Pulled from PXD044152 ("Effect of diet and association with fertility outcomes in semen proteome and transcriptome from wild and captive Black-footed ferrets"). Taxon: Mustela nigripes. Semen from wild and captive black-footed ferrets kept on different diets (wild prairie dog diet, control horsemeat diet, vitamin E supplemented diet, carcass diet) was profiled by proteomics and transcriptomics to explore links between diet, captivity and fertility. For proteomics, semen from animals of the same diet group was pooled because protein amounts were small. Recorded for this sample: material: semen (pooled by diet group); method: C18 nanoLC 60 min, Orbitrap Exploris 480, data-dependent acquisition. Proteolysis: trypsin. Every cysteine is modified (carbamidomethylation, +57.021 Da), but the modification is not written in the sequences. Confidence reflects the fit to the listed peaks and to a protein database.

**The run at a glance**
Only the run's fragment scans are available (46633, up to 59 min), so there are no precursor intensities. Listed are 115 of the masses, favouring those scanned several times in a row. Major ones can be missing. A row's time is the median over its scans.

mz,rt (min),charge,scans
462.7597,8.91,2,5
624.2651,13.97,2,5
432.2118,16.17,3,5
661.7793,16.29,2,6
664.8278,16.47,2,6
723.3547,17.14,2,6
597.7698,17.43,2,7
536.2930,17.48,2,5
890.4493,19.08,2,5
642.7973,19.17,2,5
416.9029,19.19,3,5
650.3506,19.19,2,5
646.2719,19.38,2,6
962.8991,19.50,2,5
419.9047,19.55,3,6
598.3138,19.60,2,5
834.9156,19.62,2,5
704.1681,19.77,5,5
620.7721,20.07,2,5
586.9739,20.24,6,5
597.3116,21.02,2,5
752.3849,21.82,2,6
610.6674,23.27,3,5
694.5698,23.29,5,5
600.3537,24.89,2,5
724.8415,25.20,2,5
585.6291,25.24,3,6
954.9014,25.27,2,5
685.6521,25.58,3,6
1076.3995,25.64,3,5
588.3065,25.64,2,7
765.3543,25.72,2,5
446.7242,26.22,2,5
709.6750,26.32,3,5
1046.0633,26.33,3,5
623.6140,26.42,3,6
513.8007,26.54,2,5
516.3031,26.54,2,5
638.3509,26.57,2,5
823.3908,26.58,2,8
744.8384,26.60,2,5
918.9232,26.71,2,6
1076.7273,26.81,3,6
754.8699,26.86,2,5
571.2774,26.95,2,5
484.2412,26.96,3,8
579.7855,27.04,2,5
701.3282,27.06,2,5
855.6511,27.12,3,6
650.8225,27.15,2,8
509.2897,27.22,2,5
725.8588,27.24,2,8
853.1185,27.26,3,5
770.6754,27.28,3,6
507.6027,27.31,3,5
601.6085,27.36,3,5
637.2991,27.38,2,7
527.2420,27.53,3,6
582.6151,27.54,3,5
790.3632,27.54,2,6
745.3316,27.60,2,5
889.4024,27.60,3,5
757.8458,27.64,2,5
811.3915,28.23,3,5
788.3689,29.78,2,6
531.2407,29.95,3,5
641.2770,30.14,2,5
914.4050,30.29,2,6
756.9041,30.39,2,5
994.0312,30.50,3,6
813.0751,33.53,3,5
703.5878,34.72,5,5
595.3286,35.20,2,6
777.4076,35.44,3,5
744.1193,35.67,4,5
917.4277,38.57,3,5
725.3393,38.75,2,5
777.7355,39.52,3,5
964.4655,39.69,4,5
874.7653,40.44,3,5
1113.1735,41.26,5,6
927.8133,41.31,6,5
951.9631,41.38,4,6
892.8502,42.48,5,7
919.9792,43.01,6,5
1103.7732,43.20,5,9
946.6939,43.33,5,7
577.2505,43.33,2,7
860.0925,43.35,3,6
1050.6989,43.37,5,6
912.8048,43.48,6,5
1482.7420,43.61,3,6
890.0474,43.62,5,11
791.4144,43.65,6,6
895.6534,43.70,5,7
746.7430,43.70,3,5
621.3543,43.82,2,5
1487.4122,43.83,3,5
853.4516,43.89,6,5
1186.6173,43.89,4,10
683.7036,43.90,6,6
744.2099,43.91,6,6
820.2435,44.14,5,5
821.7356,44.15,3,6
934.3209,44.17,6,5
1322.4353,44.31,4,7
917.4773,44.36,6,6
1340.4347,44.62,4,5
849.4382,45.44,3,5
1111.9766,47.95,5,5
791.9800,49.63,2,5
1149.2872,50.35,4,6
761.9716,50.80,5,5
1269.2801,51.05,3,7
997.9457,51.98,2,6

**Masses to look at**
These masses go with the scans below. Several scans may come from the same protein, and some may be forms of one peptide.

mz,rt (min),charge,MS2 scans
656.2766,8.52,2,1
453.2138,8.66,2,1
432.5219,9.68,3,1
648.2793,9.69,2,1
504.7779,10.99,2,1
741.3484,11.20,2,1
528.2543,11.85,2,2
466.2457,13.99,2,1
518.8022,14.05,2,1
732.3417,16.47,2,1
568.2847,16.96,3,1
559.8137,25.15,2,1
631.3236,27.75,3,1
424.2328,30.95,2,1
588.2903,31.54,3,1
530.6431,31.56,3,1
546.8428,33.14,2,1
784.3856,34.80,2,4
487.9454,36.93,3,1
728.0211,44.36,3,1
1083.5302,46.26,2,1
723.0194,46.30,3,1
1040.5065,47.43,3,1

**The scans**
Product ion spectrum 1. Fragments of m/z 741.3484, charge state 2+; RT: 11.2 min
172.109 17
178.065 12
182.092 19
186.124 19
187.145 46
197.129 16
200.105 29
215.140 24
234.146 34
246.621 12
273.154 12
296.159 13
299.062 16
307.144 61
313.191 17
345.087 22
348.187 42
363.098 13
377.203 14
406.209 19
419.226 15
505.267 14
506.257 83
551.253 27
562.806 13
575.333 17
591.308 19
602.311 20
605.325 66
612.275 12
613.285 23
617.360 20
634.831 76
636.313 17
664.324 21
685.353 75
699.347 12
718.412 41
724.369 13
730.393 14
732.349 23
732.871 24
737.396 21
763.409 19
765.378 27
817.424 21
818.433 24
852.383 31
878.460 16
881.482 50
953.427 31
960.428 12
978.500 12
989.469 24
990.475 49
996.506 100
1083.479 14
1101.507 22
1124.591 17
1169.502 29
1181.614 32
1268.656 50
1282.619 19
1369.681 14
Labelled peaks: y3 at 377.203, y4 at 505.267, y5 at 636.313, y7 at 852.383, y8 at 953.427, y10 at 1169.502, b2 at 200.105, b3 at 313.191, b2-18 at 182.092, b3-17 at 296.159, b6-17 at 613.285, b7-18 at 699.347, a2 at 172.109, p-18^2 at 732.349
Plausible peptides:
#1 QALSETSEMQTEK 90%
Protein: Phospholipid-transporting ATPase (LOC101678481, A0A8U0RIK7, Mustela putorius)

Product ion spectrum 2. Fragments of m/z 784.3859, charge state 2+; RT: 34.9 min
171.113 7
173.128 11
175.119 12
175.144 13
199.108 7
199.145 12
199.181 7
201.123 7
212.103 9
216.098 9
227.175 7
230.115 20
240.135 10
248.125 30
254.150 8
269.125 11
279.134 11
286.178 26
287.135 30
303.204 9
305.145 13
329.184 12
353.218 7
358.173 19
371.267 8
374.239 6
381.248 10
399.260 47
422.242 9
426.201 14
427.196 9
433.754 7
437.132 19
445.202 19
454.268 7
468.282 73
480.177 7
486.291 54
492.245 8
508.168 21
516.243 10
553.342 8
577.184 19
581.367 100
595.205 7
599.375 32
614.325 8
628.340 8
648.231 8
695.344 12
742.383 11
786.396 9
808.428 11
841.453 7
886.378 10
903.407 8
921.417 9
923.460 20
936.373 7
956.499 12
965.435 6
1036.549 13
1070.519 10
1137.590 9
Labelled peaks: no ion series assigned
Plausible peptides: none found

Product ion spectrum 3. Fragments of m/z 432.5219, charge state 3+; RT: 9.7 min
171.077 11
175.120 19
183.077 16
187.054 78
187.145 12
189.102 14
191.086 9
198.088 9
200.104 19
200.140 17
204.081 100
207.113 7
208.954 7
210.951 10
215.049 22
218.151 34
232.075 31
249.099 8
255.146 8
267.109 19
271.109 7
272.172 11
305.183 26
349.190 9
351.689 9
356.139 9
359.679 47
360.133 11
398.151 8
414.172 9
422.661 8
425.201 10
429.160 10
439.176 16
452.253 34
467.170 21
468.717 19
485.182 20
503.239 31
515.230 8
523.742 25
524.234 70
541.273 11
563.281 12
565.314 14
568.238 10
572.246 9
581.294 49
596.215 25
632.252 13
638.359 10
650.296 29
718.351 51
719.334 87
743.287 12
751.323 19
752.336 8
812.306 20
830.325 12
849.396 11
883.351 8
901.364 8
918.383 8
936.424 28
Labelled peaks: y2 at 218.151, y3 at 305.183, y4 at 452.253, y5 at 581.294, y6 at 718.351, y6^2 at 359.679, y7 at 849.396, y7^2 at 425.201, y8 at 936.424, y8^2 at 468.717, b2 at 232.075, b3 at 360.133, b7^2 at 422.661, y2-18 at 200.140, y5-18 at 563.281, y9-18^2 at 523.742, y9-17^2 at 524.234, b4-18 at 429.160, a2 at 204.081, int AQ at 200.104, int HE-18 at 249.099, int HE at 267.109, int SMH at 356.139, int MHE at 398.151, int SMHE at 485.182
Plausible peptides:
#1 CAQSMHEFSAK 99%
Protein: Glutathione peroxidase (GPX4, A0A8U0SLI1, Mustela putorius)

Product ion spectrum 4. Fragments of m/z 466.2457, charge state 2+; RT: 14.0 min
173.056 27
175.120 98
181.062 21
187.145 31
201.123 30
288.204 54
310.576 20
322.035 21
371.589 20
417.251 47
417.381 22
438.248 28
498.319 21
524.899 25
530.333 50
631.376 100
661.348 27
Labelled peaks: y1 at 175.120, y2 at 288.204, y3 at 417.251, y4 at 530.333, y5 at 631.376, b2 at 173.056
Plausible peptides:
#1 DGQTIELR 99%
Protein: Transcobalamin-2 (TCN2, M3YND7, Mustela putorius)

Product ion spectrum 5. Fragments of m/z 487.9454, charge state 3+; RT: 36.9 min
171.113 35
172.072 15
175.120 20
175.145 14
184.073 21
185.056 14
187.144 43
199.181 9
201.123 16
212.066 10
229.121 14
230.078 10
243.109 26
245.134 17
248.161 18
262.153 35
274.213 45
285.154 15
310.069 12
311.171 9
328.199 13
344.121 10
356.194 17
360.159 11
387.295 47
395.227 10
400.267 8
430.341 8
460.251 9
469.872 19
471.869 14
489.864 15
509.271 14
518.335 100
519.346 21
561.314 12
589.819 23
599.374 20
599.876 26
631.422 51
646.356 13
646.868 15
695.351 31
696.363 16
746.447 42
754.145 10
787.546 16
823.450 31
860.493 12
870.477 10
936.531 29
Labelled peaks: y2 at 248.161, y3 at 395.227, y4 at 509.271, y5 at 695.351, y6 at 823.450, y7 at 936.531, y9^2 at 561.314, y10^2 at 589.819, y11^2 at 646.356, b2 at 171.113, y7-17^2 at 460.251, int GNA at 243.109, int LGN at 285.154, int LGNA at 356.194
Plausible peptides:
#1 GILGNAIKWNFTK 99%
Protein: Glutathione peroxidase (GPX4, A0A8U0SLI1, Mustela putorius)

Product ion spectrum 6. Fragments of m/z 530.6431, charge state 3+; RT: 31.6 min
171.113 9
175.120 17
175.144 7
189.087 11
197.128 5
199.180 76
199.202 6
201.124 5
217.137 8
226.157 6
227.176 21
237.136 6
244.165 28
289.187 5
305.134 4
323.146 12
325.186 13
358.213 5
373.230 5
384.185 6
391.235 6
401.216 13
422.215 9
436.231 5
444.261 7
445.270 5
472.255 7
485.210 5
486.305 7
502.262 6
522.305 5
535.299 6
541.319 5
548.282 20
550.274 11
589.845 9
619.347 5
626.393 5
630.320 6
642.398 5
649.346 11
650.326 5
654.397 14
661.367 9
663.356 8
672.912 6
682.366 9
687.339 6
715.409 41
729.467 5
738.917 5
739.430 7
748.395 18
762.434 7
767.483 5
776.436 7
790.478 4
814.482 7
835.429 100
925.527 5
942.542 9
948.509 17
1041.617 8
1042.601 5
Labelled peaks: y2 at 244.165, y3 at 391.235, y6 at 715.409, y6^2 at 358.213, y7 at 814.482, y8 at 942.542, y9 at 1041.617, y10^2 at 589.845, y12^2 at 682.366, y13^2 at 738.917, b2 at 227.176, b7 at 776.436, y2-18 at 226.157, y4-17 at 502.262, y8-17 at 925.527, a2 at 199.180, int GQH at 323.146, int QVP at 325.186, int GQHV at 422.215, int LGQH at 436.231, int PVQF at 472.255
Plausible peptides:
#1 LLGQHVQVPVQFPK 99%
Protein: Glutathione S-transferase kappa 1 (LOC101694516, A0A8U0R5X9, Mustela putorius)

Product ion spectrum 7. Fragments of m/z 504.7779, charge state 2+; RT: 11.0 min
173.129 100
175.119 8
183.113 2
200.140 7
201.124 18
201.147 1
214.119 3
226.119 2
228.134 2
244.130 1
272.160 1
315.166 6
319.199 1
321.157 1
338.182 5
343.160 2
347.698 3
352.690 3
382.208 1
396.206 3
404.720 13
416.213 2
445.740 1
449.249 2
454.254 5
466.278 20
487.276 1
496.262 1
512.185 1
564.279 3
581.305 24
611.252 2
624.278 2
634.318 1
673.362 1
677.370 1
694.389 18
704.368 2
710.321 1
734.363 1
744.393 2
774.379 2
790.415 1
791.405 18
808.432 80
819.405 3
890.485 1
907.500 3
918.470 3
Labelled peaks: y1 at 175.119, y2 at 338.182, y3 at 466.278, y4 at 581.305, y5 at 694.389, y5^2 at 347.698, y6 at 808.432, y6^2 at 404.720, y7 at 907.500, y7^2 at 454.254, b2 at 201.124, b3 at 315.166, y2-17 at 321.157, y3-17 at 449.249, y4-17 at 564.279, y6-18 at 790.415, y6-17 at 791.405, y6-17^2 at 396.206, y7-17^2 at 445.740, b2-18 at 183.113, a2 at 173.129, p-17^2 at 496.262, int NL-28 at 200.140, int VN at 214.119, int NL at 228.134, int DK at 244.130, int NLD at 343.160
Plausible peptides:
#1 TVNLDKYR 99%
Protein: Glutathione peroxidase (GPX4, A0A8U0SLI1, Mustela putorius)

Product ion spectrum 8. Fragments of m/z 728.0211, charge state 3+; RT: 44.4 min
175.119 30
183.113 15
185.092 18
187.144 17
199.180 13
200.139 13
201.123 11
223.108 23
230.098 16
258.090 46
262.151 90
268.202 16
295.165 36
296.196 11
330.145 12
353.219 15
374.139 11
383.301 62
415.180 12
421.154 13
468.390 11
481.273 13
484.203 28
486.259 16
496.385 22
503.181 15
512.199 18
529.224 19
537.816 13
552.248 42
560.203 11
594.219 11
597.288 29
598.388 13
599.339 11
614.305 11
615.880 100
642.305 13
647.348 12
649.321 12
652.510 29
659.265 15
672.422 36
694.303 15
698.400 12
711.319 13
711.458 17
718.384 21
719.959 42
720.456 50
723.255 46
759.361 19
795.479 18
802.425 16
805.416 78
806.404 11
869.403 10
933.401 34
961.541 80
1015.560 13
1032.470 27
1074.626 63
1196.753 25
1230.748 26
Labelled peaks: y2 at 295.165, y4 at 552.248, b5 at 594.219, b8 at 933.401, b9 at 1032.470, b13^2 at 759.361, b6-64 at 659.265, b8-64 at 869.403
Plausible peptides:
#1 YGPM[Oxidation]EEPLVIEKDLPCYL 90%
Protein: Glutathione peroxidase (GPX4, A0A8U0SLI1, Mustela putorius)

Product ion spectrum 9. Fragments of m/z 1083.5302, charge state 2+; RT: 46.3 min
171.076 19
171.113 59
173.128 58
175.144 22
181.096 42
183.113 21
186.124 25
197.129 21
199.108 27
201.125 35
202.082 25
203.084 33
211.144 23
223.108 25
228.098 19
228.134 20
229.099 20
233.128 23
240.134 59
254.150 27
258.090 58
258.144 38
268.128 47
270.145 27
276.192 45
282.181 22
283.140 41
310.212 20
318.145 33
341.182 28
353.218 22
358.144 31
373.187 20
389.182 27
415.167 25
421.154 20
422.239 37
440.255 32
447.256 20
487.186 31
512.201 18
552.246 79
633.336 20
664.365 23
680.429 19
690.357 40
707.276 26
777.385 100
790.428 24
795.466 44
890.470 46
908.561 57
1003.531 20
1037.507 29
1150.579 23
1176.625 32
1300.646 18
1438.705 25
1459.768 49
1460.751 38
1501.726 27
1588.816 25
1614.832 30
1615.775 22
Labelled peaks: y4 at 552.246, y8 at 1037.507, y9 at 1150.579, y12 at 1459.768, y13 at 1588.816, b3 at 318.145, b6 at 707.276, b13 at 1501.726, b14 at 1614.832, b2-18 at 203.084
Plausible peptides:
#1 YGPMEEPLVIEKDLPCYL 90%
Protein: Glutathione peroxidase (GPX4, A0A8U0SLI1, Mustela putorius)

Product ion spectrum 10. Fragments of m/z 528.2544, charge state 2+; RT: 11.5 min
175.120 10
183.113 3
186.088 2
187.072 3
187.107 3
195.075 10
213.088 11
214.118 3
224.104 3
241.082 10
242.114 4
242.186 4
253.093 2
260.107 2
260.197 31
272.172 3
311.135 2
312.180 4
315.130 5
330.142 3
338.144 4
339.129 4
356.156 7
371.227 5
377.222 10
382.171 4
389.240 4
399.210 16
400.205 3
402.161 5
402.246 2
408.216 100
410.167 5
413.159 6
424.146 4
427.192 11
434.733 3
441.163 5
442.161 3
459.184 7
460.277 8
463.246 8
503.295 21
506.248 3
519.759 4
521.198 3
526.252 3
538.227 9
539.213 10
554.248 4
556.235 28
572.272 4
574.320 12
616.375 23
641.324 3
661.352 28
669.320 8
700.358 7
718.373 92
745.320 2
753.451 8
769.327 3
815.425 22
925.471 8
Labelled peaks: y2 at 260.197, y3 at 389.240, y4 at 460.277, y5 at 574.320, y6 at 661.352, y7 at 718.373, y8 at 815.425, y8^2 at 408.216, b2 at 241.082, y2-18 at 242.186, y3-18 at 371.227, y7-18 at 700.358, y8-18^2 at 399.210, a2 at 213.088, int NA at 186.088, int PGS-18 at 224.104, int PGS at 242.114, int NAE at 315.130, int GSNA at 330.142, int PGSN at 356.156, int SNAE at 402.161, int PGSNA at 427.192, int PGSNAE at 556.235
Plausible peptides:
#1 [Gln->pyro-Glu]-QEPGSNAEIK 99%
Protein: Glutathione peroxidase (GPX4, A0A8U0SLI1, Mustela putorius)

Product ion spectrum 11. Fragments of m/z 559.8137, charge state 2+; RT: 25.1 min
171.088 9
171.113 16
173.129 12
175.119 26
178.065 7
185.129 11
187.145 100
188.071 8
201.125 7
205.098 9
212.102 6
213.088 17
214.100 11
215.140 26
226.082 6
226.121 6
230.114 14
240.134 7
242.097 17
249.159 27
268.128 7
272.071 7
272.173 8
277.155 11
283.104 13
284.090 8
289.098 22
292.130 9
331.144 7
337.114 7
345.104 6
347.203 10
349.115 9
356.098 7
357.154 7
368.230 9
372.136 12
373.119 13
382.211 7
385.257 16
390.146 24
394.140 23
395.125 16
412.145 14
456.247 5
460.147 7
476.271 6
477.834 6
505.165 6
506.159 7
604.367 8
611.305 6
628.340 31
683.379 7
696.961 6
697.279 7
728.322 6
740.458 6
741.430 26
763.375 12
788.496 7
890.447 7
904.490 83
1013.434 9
Labelled peaks: y1 at 175.119, y3 at 385.257, y5 at 628.340, y6 at 741.430, y7 at 904.490, b2 at 215.140, y3-17 at 368.230, a2 at 187.145
Plausible peptides:
#1 TIYLNEPLR 99%
Protein: Phospholipid-transporting ATPase (LOC101678481, A0A8U0RIK7, Mustela putorius)

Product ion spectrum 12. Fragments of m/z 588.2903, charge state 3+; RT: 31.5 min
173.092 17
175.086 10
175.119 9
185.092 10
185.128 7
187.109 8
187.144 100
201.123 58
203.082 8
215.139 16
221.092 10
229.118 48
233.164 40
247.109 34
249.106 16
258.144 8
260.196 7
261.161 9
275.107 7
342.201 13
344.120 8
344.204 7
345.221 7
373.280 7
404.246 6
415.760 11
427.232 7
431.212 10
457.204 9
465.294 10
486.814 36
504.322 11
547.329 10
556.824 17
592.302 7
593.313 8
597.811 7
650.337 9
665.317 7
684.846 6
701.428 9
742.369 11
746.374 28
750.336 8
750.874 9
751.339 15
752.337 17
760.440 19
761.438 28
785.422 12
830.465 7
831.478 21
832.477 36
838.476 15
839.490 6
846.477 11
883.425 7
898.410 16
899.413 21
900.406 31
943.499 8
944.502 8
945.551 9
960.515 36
Labelled peaks: y6 at 746.374, y7 at 883.425, y11^2 at 665.317, b2 at 261.161, y2-18 at 258.144, a2 at 233.164
Plausible peptides:
#1 FLTAVSMEHPEMLEK isolated at M+1 60%
#2 other 40%
Protein: Glutathione S-transferase kappa 1 (LOC101694516, A0A8U0R5X9, Mustela putorius), if the peptide is right

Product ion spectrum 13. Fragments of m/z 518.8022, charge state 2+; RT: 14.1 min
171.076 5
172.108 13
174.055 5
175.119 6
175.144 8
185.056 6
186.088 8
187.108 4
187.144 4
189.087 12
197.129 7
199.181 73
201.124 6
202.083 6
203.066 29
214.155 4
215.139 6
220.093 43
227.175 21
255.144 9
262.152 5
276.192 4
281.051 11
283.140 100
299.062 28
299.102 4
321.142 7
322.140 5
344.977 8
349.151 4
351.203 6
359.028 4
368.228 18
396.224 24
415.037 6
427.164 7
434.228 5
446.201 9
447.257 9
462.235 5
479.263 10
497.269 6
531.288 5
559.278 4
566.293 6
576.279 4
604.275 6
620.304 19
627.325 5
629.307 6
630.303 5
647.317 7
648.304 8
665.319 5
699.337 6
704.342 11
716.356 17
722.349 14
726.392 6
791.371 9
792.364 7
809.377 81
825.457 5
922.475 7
Labelled peaks: y1 at 175.119, y2 at 262.152, y5 at 627.325, y6 at 726.392, y7 at 825.457
Plausible peptides:
#1 LPVVLHDSR isolated at M+1 75%
#2 other 25%
Protein: Receptor expression-enhancing protein 6 isoform X1 (REEP6, A0A8U0NF71, Mustela putorius), if the peptide is right

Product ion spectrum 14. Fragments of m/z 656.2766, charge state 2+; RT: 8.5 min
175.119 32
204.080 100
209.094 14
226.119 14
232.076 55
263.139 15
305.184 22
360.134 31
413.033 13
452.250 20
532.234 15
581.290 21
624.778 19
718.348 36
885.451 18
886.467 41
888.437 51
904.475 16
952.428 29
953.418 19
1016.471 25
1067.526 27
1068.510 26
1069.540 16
Against scan 3, the neutral mass is about 15.99 Da heavier. Shared peaks include that scan's b2, b3, y3, y4, y5 and y6. Shifted by that mass: scan 3's y8 to 952.428.
Labelled peaks: y3 at 305.184, y4 at 452.250, y5 at 581.290, y6 at 718.348, y8 at 952.428, b2 at 232.076, b3 at 360.134, y9-17^2 at 532.234, a2 at 204.080
Plausible peptides:
#1 CAQSM[Oxidation]HEFSAK 99%
Protein: Glutathione peroxidase (GPX4, A0A8U0SLI1, Mustela putorius)

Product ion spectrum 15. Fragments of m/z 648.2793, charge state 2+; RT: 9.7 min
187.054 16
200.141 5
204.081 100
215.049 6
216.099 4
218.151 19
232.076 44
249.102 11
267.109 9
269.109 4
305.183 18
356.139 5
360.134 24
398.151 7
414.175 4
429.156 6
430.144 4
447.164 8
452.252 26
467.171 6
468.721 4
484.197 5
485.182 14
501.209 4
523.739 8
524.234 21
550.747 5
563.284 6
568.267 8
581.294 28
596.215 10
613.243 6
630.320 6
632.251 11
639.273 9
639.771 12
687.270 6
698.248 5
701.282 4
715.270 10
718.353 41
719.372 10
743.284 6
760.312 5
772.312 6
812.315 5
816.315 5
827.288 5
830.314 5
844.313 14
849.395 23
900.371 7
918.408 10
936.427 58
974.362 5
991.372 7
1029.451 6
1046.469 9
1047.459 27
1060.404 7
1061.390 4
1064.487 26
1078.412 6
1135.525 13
The same neutral mass as scan 3, in a different charge state and at about the same time. Shared peaks include scan 3's y2, y3, y4, y5, y6, y7, y8 and y8^2.
Labelled peaks: y2 at 218.151, y3 at 305.183, y4 at 452.252, y5 at 581.294, y6 at 718.353, y7 at 849.395, y8 at 936.427, y8^2 at 468.721, y9 at 1064.487, y10 at 1135.525, y10^2 at 568.267, b2 at 232.076, b3 at 360.134, b4 at 447.164, b6 at 715.270, b7 at 844.313, b8 at 991.372, b9 at 1078.412, y2-18 at 200.141, y5-18 at 563.284, y8-18 at 918.408, y9-18 at 1046.469, y9-17 at 1047.459, y9-18^2 at 523.739, y9-17^2 at 524.234, b4-18 at 429.156, b4-17 at 430.144, b7-17 at 827.288, b8-17 at 974.362, b9-18 at 1060.404, b9-17 at 1061.390, a2 at 204.081, a6 at 687.270, a7 at 816.315, p-18^2 at 639.273, p-17^2 at 639.771, int QS at 216.099, int HE at 267.109, int MH at 269.109, int SMH at 356.139, int MHE at 398.151, int HEF at 414.175, int QSMH at 484.197, int SMHE at 485.182, int HEFS at 501.209
Plausible peptides:
#1 CAQSMHEFSAK 99%
Protein: Glutathione peroxidase (GPX4, A0A8U0SLI1, Mustela putorius)

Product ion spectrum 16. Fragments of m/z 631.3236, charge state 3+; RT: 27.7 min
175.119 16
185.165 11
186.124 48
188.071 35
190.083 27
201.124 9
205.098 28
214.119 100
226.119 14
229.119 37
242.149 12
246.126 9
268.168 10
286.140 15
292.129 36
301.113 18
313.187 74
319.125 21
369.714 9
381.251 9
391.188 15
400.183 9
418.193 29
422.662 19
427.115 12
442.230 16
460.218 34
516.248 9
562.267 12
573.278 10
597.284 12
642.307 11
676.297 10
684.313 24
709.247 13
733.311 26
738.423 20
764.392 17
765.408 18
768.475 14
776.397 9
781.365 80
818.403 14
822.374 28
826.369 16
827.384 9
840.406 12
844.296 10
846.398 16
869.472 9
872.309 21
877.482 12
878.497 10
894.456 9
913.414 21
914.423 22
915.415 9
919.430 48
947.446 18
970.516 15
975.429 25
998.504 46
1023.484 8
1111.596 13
Labelled peaks: y1 at 175.119, y4 at 597.284, y5 at 684.313, y6 at 781.365, y6^2 at 391.188, y7 at 894.456, y8 at 1023.484, y14^2 at 840.406, b7 at 738.423, b7^2 at 369.714, b8 at 869.472, b9 at 998.504, b10 at 1111.596, b5-18^2 at 268.168, a2 at 185.165, a9 at 970.516
Plausible peptides:
#1 VLSRPNAMELPSMYQR 99%
Protein: Prohibitin (PHB2, M3YZA0, Mustela putorius)

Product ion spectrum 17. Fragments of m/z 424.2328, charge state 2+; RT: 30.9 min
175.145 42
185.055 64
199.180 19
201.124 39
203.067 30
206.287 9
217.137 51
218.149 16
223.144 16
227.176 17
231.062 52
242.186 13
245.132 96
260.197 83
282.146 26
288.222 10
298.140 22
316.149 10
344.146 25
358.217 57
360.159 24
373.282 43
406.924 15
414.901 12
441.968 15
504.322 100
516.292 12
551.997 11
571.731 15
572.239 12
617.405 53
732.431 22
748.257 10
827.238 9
Labelled peaks: y2 at 260.197, y3 at 373.282, y4 at 504.322, y5 at 617.405, y6 at 732.431, b2 at 231.062, b3 at 344.146, y2-18 at 242.186, a2 at 203.067, a3 at 316.149, int LML at 358.217, int DLM at 360.159
Plausible peptides:
#1 DDLMLIK 99%
Protein: Serine protease 37 (PRSS37, M3XVU6, Mustela putorius)

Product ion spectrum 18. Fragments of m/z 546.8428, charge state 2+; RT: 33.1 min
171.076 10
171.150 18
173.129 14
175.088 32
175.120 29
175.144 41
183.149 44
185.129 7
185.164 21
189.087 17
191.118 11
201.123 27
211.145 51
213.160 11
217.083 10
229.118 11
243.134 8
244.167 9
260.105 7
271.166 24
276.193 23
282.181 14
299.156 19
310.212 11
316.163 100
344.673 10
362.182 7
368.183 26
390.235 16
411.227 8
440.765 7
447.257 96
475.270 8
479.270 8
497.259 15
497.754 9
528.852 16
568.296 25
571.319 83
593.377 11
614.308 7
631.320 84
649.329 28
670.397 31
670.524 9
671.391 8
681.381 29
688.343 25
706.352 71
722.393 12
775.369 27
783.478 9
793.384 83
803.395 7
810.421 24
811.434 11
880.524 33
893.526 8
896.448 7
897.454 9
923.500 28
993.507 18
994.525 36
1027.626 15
Labelled peaks: y1 at 175.120, y5 at 571.319, y6 at 670.397, y7 at 783.478, y8 at 880.524, y8^2 at 440.765, b2 at 213.160, b3 at 310.212, a2 at 185.164
Plausible peptides:
#1 LVPIVPGIER 99%
Protein: Testis, prostate and placenta-expressed protein (LOC101693991, A0A8U0MJC2, Mustela putorius)

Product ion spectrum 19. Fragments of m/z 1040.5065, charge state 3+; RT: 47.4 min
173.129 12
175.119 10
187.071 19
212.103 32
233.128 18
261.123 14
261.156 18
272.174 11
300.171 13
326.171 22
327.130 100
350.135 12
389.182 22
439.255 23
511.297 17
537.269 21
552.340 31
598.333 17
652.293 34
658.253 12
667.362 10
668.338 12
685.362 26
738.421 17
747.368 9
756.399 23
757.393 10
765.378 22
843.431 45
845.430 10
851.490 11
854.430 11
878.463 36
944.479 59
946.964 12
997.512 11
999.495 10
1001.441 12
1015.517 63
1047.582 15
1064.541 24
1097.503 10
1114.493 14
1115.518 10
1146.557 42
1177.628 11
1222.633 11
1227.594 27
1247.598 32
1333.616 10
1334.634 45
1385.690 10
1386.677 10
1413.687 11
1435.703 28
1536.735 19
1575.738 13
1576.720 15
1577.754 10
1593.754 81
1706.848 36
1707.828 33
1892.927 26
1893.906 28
Labelled peaks: y2 at 261.156, y4 at 511.297, y5 at 598.333, y6 at 685.362, y7 at 756.399, y8 at 843.431, y9 at 944.479, y10 at 1015.517, y11 at 1146.557, y12 at 1247.598, y13 at 1334.634, y14 at 1435.703, y15 at 1536.735, y16 at 1593.754, y17 at 1706.848, y18 at 1892.927, y18^2 at 946.964, y23^2 at 1222.633, y26^2 at 1385.690, b2 at 187.071, b3 at 350.135, b10 at 1114.493, b11 at 1227.594, b12 at 1413.687, y6-18 at 667.362, y6-17 at 668.338, y10-18 at 997.512, y16-18 at 1575.738, y16-17 at 1576.720, b6-18 at 658.253, int PN at 212.103, int YP-28 at 233.128, int YP at 261.123, int LW-28 at 272.174, int LW at 300.171, int DPI at 326.171, int PND at 327.130, int PIDL at 439.255, int PNDPI at 537.269, int PIDLL at 552.340, int PNDPID at 652.293, int PIDLLW at 738.421
Plausible peptides:
#1 EGYPNDPIDLLWLGTTSTMATSASSHLNK 99%
Protein: Glutamine synthetase (M1ET50, Mustela putorius)

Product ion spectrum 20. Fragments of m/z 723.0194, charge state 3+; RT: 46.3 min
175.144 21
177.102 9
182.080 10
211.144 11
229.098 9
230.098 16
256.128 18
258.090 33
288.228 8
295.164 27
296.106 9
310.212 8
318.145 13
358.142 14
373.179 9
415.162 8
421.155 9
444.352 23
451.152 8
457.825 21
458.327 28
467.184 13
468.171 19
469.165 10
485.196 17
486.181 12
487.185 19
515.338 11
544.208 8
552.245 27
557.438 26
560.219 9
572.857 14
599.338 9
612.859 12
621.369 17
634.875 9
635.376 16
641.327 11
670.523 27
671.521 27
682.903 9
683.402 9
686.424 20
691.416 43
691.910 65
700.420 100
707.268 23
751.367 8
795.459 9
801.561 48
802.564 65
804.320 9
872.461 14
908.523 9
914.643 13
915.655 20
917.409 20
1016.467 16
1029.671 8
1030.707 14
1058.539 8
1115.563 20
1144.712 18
Labelled peaks: y2 at 295.164, y4 at 552.245, b3 at 318.145, b6 at 707.268, b7 at 804.320, b8 at 917.409, b9 at 1016.467, b13^2 at 751.367, b5-18 at 560.219
Plausible peptides:
#1 YGPMEEPLVIEKDLPCYL isolated at M+1 90%
Protein: Glutathione peroxidase (GPX4, A0A8U0SLI1, Mustela putorius)

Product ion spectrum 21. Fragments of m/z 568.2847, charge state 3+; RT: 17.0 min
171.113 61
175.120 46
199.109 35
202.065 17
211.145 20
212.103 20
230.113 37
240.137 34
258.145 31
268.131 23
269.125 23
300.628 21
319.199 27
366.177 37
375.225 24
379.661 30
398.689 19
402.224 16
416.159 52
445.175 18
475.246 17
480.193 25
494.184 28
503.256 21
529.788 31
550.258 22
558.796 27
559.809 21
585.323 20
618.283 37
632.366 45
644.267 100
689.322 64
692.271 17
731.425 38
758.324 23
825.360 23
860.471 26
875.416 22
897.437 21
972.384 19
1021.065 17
Labelled peaks: y3 at 375.225, y5 at 632.366, y6 at 731.425, y7 at 860.471, y9^2 at 529.788, b3 at 416.159, b5 at 644.267, y2-18 at 258.145, int DHL at 366.177
Plausible peptides:
#1 YDHLDPTEVEKVEK isolated at M+1 90%
Protein: Heat shock 70 kDa protein 4L (HSPA4L, A0A8U0MMW0, Mustela putorius)

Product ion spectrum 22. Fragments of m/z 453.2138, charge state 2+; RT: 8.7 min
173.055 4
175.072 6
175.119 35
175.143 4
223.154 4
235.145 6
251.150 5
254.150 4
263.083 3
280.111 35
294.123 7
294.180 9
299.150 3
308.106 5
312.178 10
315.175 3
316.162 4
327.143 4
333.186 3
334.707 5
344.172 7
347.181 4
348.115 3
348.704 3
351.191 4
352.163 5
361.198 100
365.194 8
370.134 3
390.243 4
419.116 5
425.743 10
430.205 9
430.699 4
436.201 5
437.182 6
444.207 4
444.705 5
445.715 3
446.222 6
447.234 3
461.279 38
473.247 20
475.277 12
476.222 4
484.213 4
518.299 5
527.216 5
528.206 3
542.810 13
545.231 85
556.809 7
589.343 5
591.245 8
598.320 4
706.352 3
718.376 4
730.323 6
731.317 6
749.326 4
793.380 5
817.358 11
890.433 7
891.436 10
Labelled peaks: y1 at 175.119, y2 at 361.198, y3 at 476.222, y4 at 591.245, b3 at 315.175, b4 at 430.205, b5 at 545.231, b6 at 731.317, y2-17 at 344.172, y5-17 at 730.323, y6-17 at 817.358, b5-18 at 527.216, b5-17 at 528.206, p-18^2 at 444.207, p-17^2 at 444.705
Plausible peptides:
#1 ASRDDWR 90%
Protein: Glutathione peroxidase (GPX4, A0A8U0SLI1, Mustela putorius)

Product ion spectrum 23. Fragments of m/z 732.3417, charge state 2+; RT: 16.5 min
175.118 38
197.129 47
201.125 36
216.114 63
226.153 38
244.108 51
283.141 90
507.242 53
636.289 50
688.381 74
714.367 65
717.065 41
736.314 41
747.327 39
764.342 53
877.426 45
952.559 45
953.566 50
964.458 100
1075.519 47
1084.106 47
Labelled peaks: y5 at 507.242, y6 at 636.289, y7 at 764.342, y8 at 877.426, y9 at 964.458, b2 at 244.108, a2 at 216.114, int SL at 201.125
Plausible peptides:
#1 GWQQSLQESDASK 99%
Protein: Phospholipid-transporting ATPase (LOC101678481, A0A8U0RIK7, Mustela putorius)

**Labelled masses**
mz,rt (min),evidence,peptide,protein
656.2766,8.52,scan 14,CAQSM[Oxidation]HEFSAK,GPX4
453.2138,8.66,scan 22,ASRDDWR,GPX4
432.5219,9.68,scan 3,CAQSMHEFSAK,GPX4
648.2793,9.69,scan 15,CAQSMHEFSAK,GPX4
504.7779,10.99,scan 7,TVNLDKYR,GPX4
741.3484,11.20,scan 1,QALSETSEMQTEK,Phospholipid-transporting ATPase (A0A8U0RIK7)
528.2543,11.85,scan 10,[Gln->pyro-Glu]-QEPGSNAEIK,GPX4
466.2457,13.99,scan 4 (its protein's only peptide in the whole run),DGQTIELR,TCN2 (rests on one peptide)
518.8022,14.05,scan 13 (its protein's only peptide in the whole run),LPVVLHDSR isolated at M+1 (uncertain),"REEP6, if the peptide is right (rests on one peptide)"
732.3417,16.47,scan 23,GWQQSLQESDASK,Phospholipid-transporting ATPase (A0A8U0RIK7)
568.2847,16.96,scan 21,YDHLDPTEVEKVEK isolated at M+1,HSPA4L
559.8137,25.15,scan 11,TIYLNEPLR,Phospholipid-transporting ATPase (A0A8U0RIK7)
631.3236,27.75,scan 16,VLSRPNAMELPSMYQR,PHB2
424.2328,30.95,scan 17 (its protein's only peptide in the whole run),DDLMLIK,PRSS37 (rests on one peptide)
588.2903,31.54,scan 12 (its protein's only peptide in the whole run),FLTAVSMEHPEMLEK isolated at M+1 (uncertain),"Glutathione S-transferase kappa 1 (A0A8U0R5X9), if the peptide is right (rests on one peptide)"
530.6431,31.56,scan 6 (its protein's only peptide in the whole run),LLGQHVQVPVQFPK,Glutathione S-transferase kappa 1 (A0A8U0R5X9) (rests on one peptide)
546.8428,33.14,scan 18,LVPIVPGIER,"Testis, prostate and placenta-expressed protein (A0A8U0MJC2)"
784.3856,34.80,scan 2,unlabelled,-
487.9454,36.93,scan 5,GILGNAIKWNFTK,GPX4
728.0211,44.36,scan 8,YGPM[Oxidation]EEPLVIEKDLPCYL,GPX4
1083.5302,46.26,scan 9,YGPMEEPLVIEKDLPCYL,GPX4
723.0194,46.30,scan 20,YGPMEEPLVIEKDLPCYL isolated at M+1,GPX4
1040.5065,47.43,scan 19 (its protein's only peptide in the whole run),EGYPNDPIDLLWLGTTSTMATSASSHLNK,Glutamine synthetase (M1ET50) (rests on one peptide)

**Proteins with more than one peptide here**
- Scans 1, 11 and 23: 3 peptides of Phospholipid-transporting ATPase (LOC101678481, A0A8U0RIK7, Mustela putorius). These scans cover residues 2-14, 17-25 and 177-189 of its 1158 residues.
- Scans 3, 5, 7, 8, 9, 10, 14, 15, 20 and 22: 6 peptides of Glutathione peroxidase (GPX4, A0A8U0SLI1, Mustela putorius). These scans cover residues 79-96, 102-109, 157-166, 204-216 and 229-246 of its 246 residues.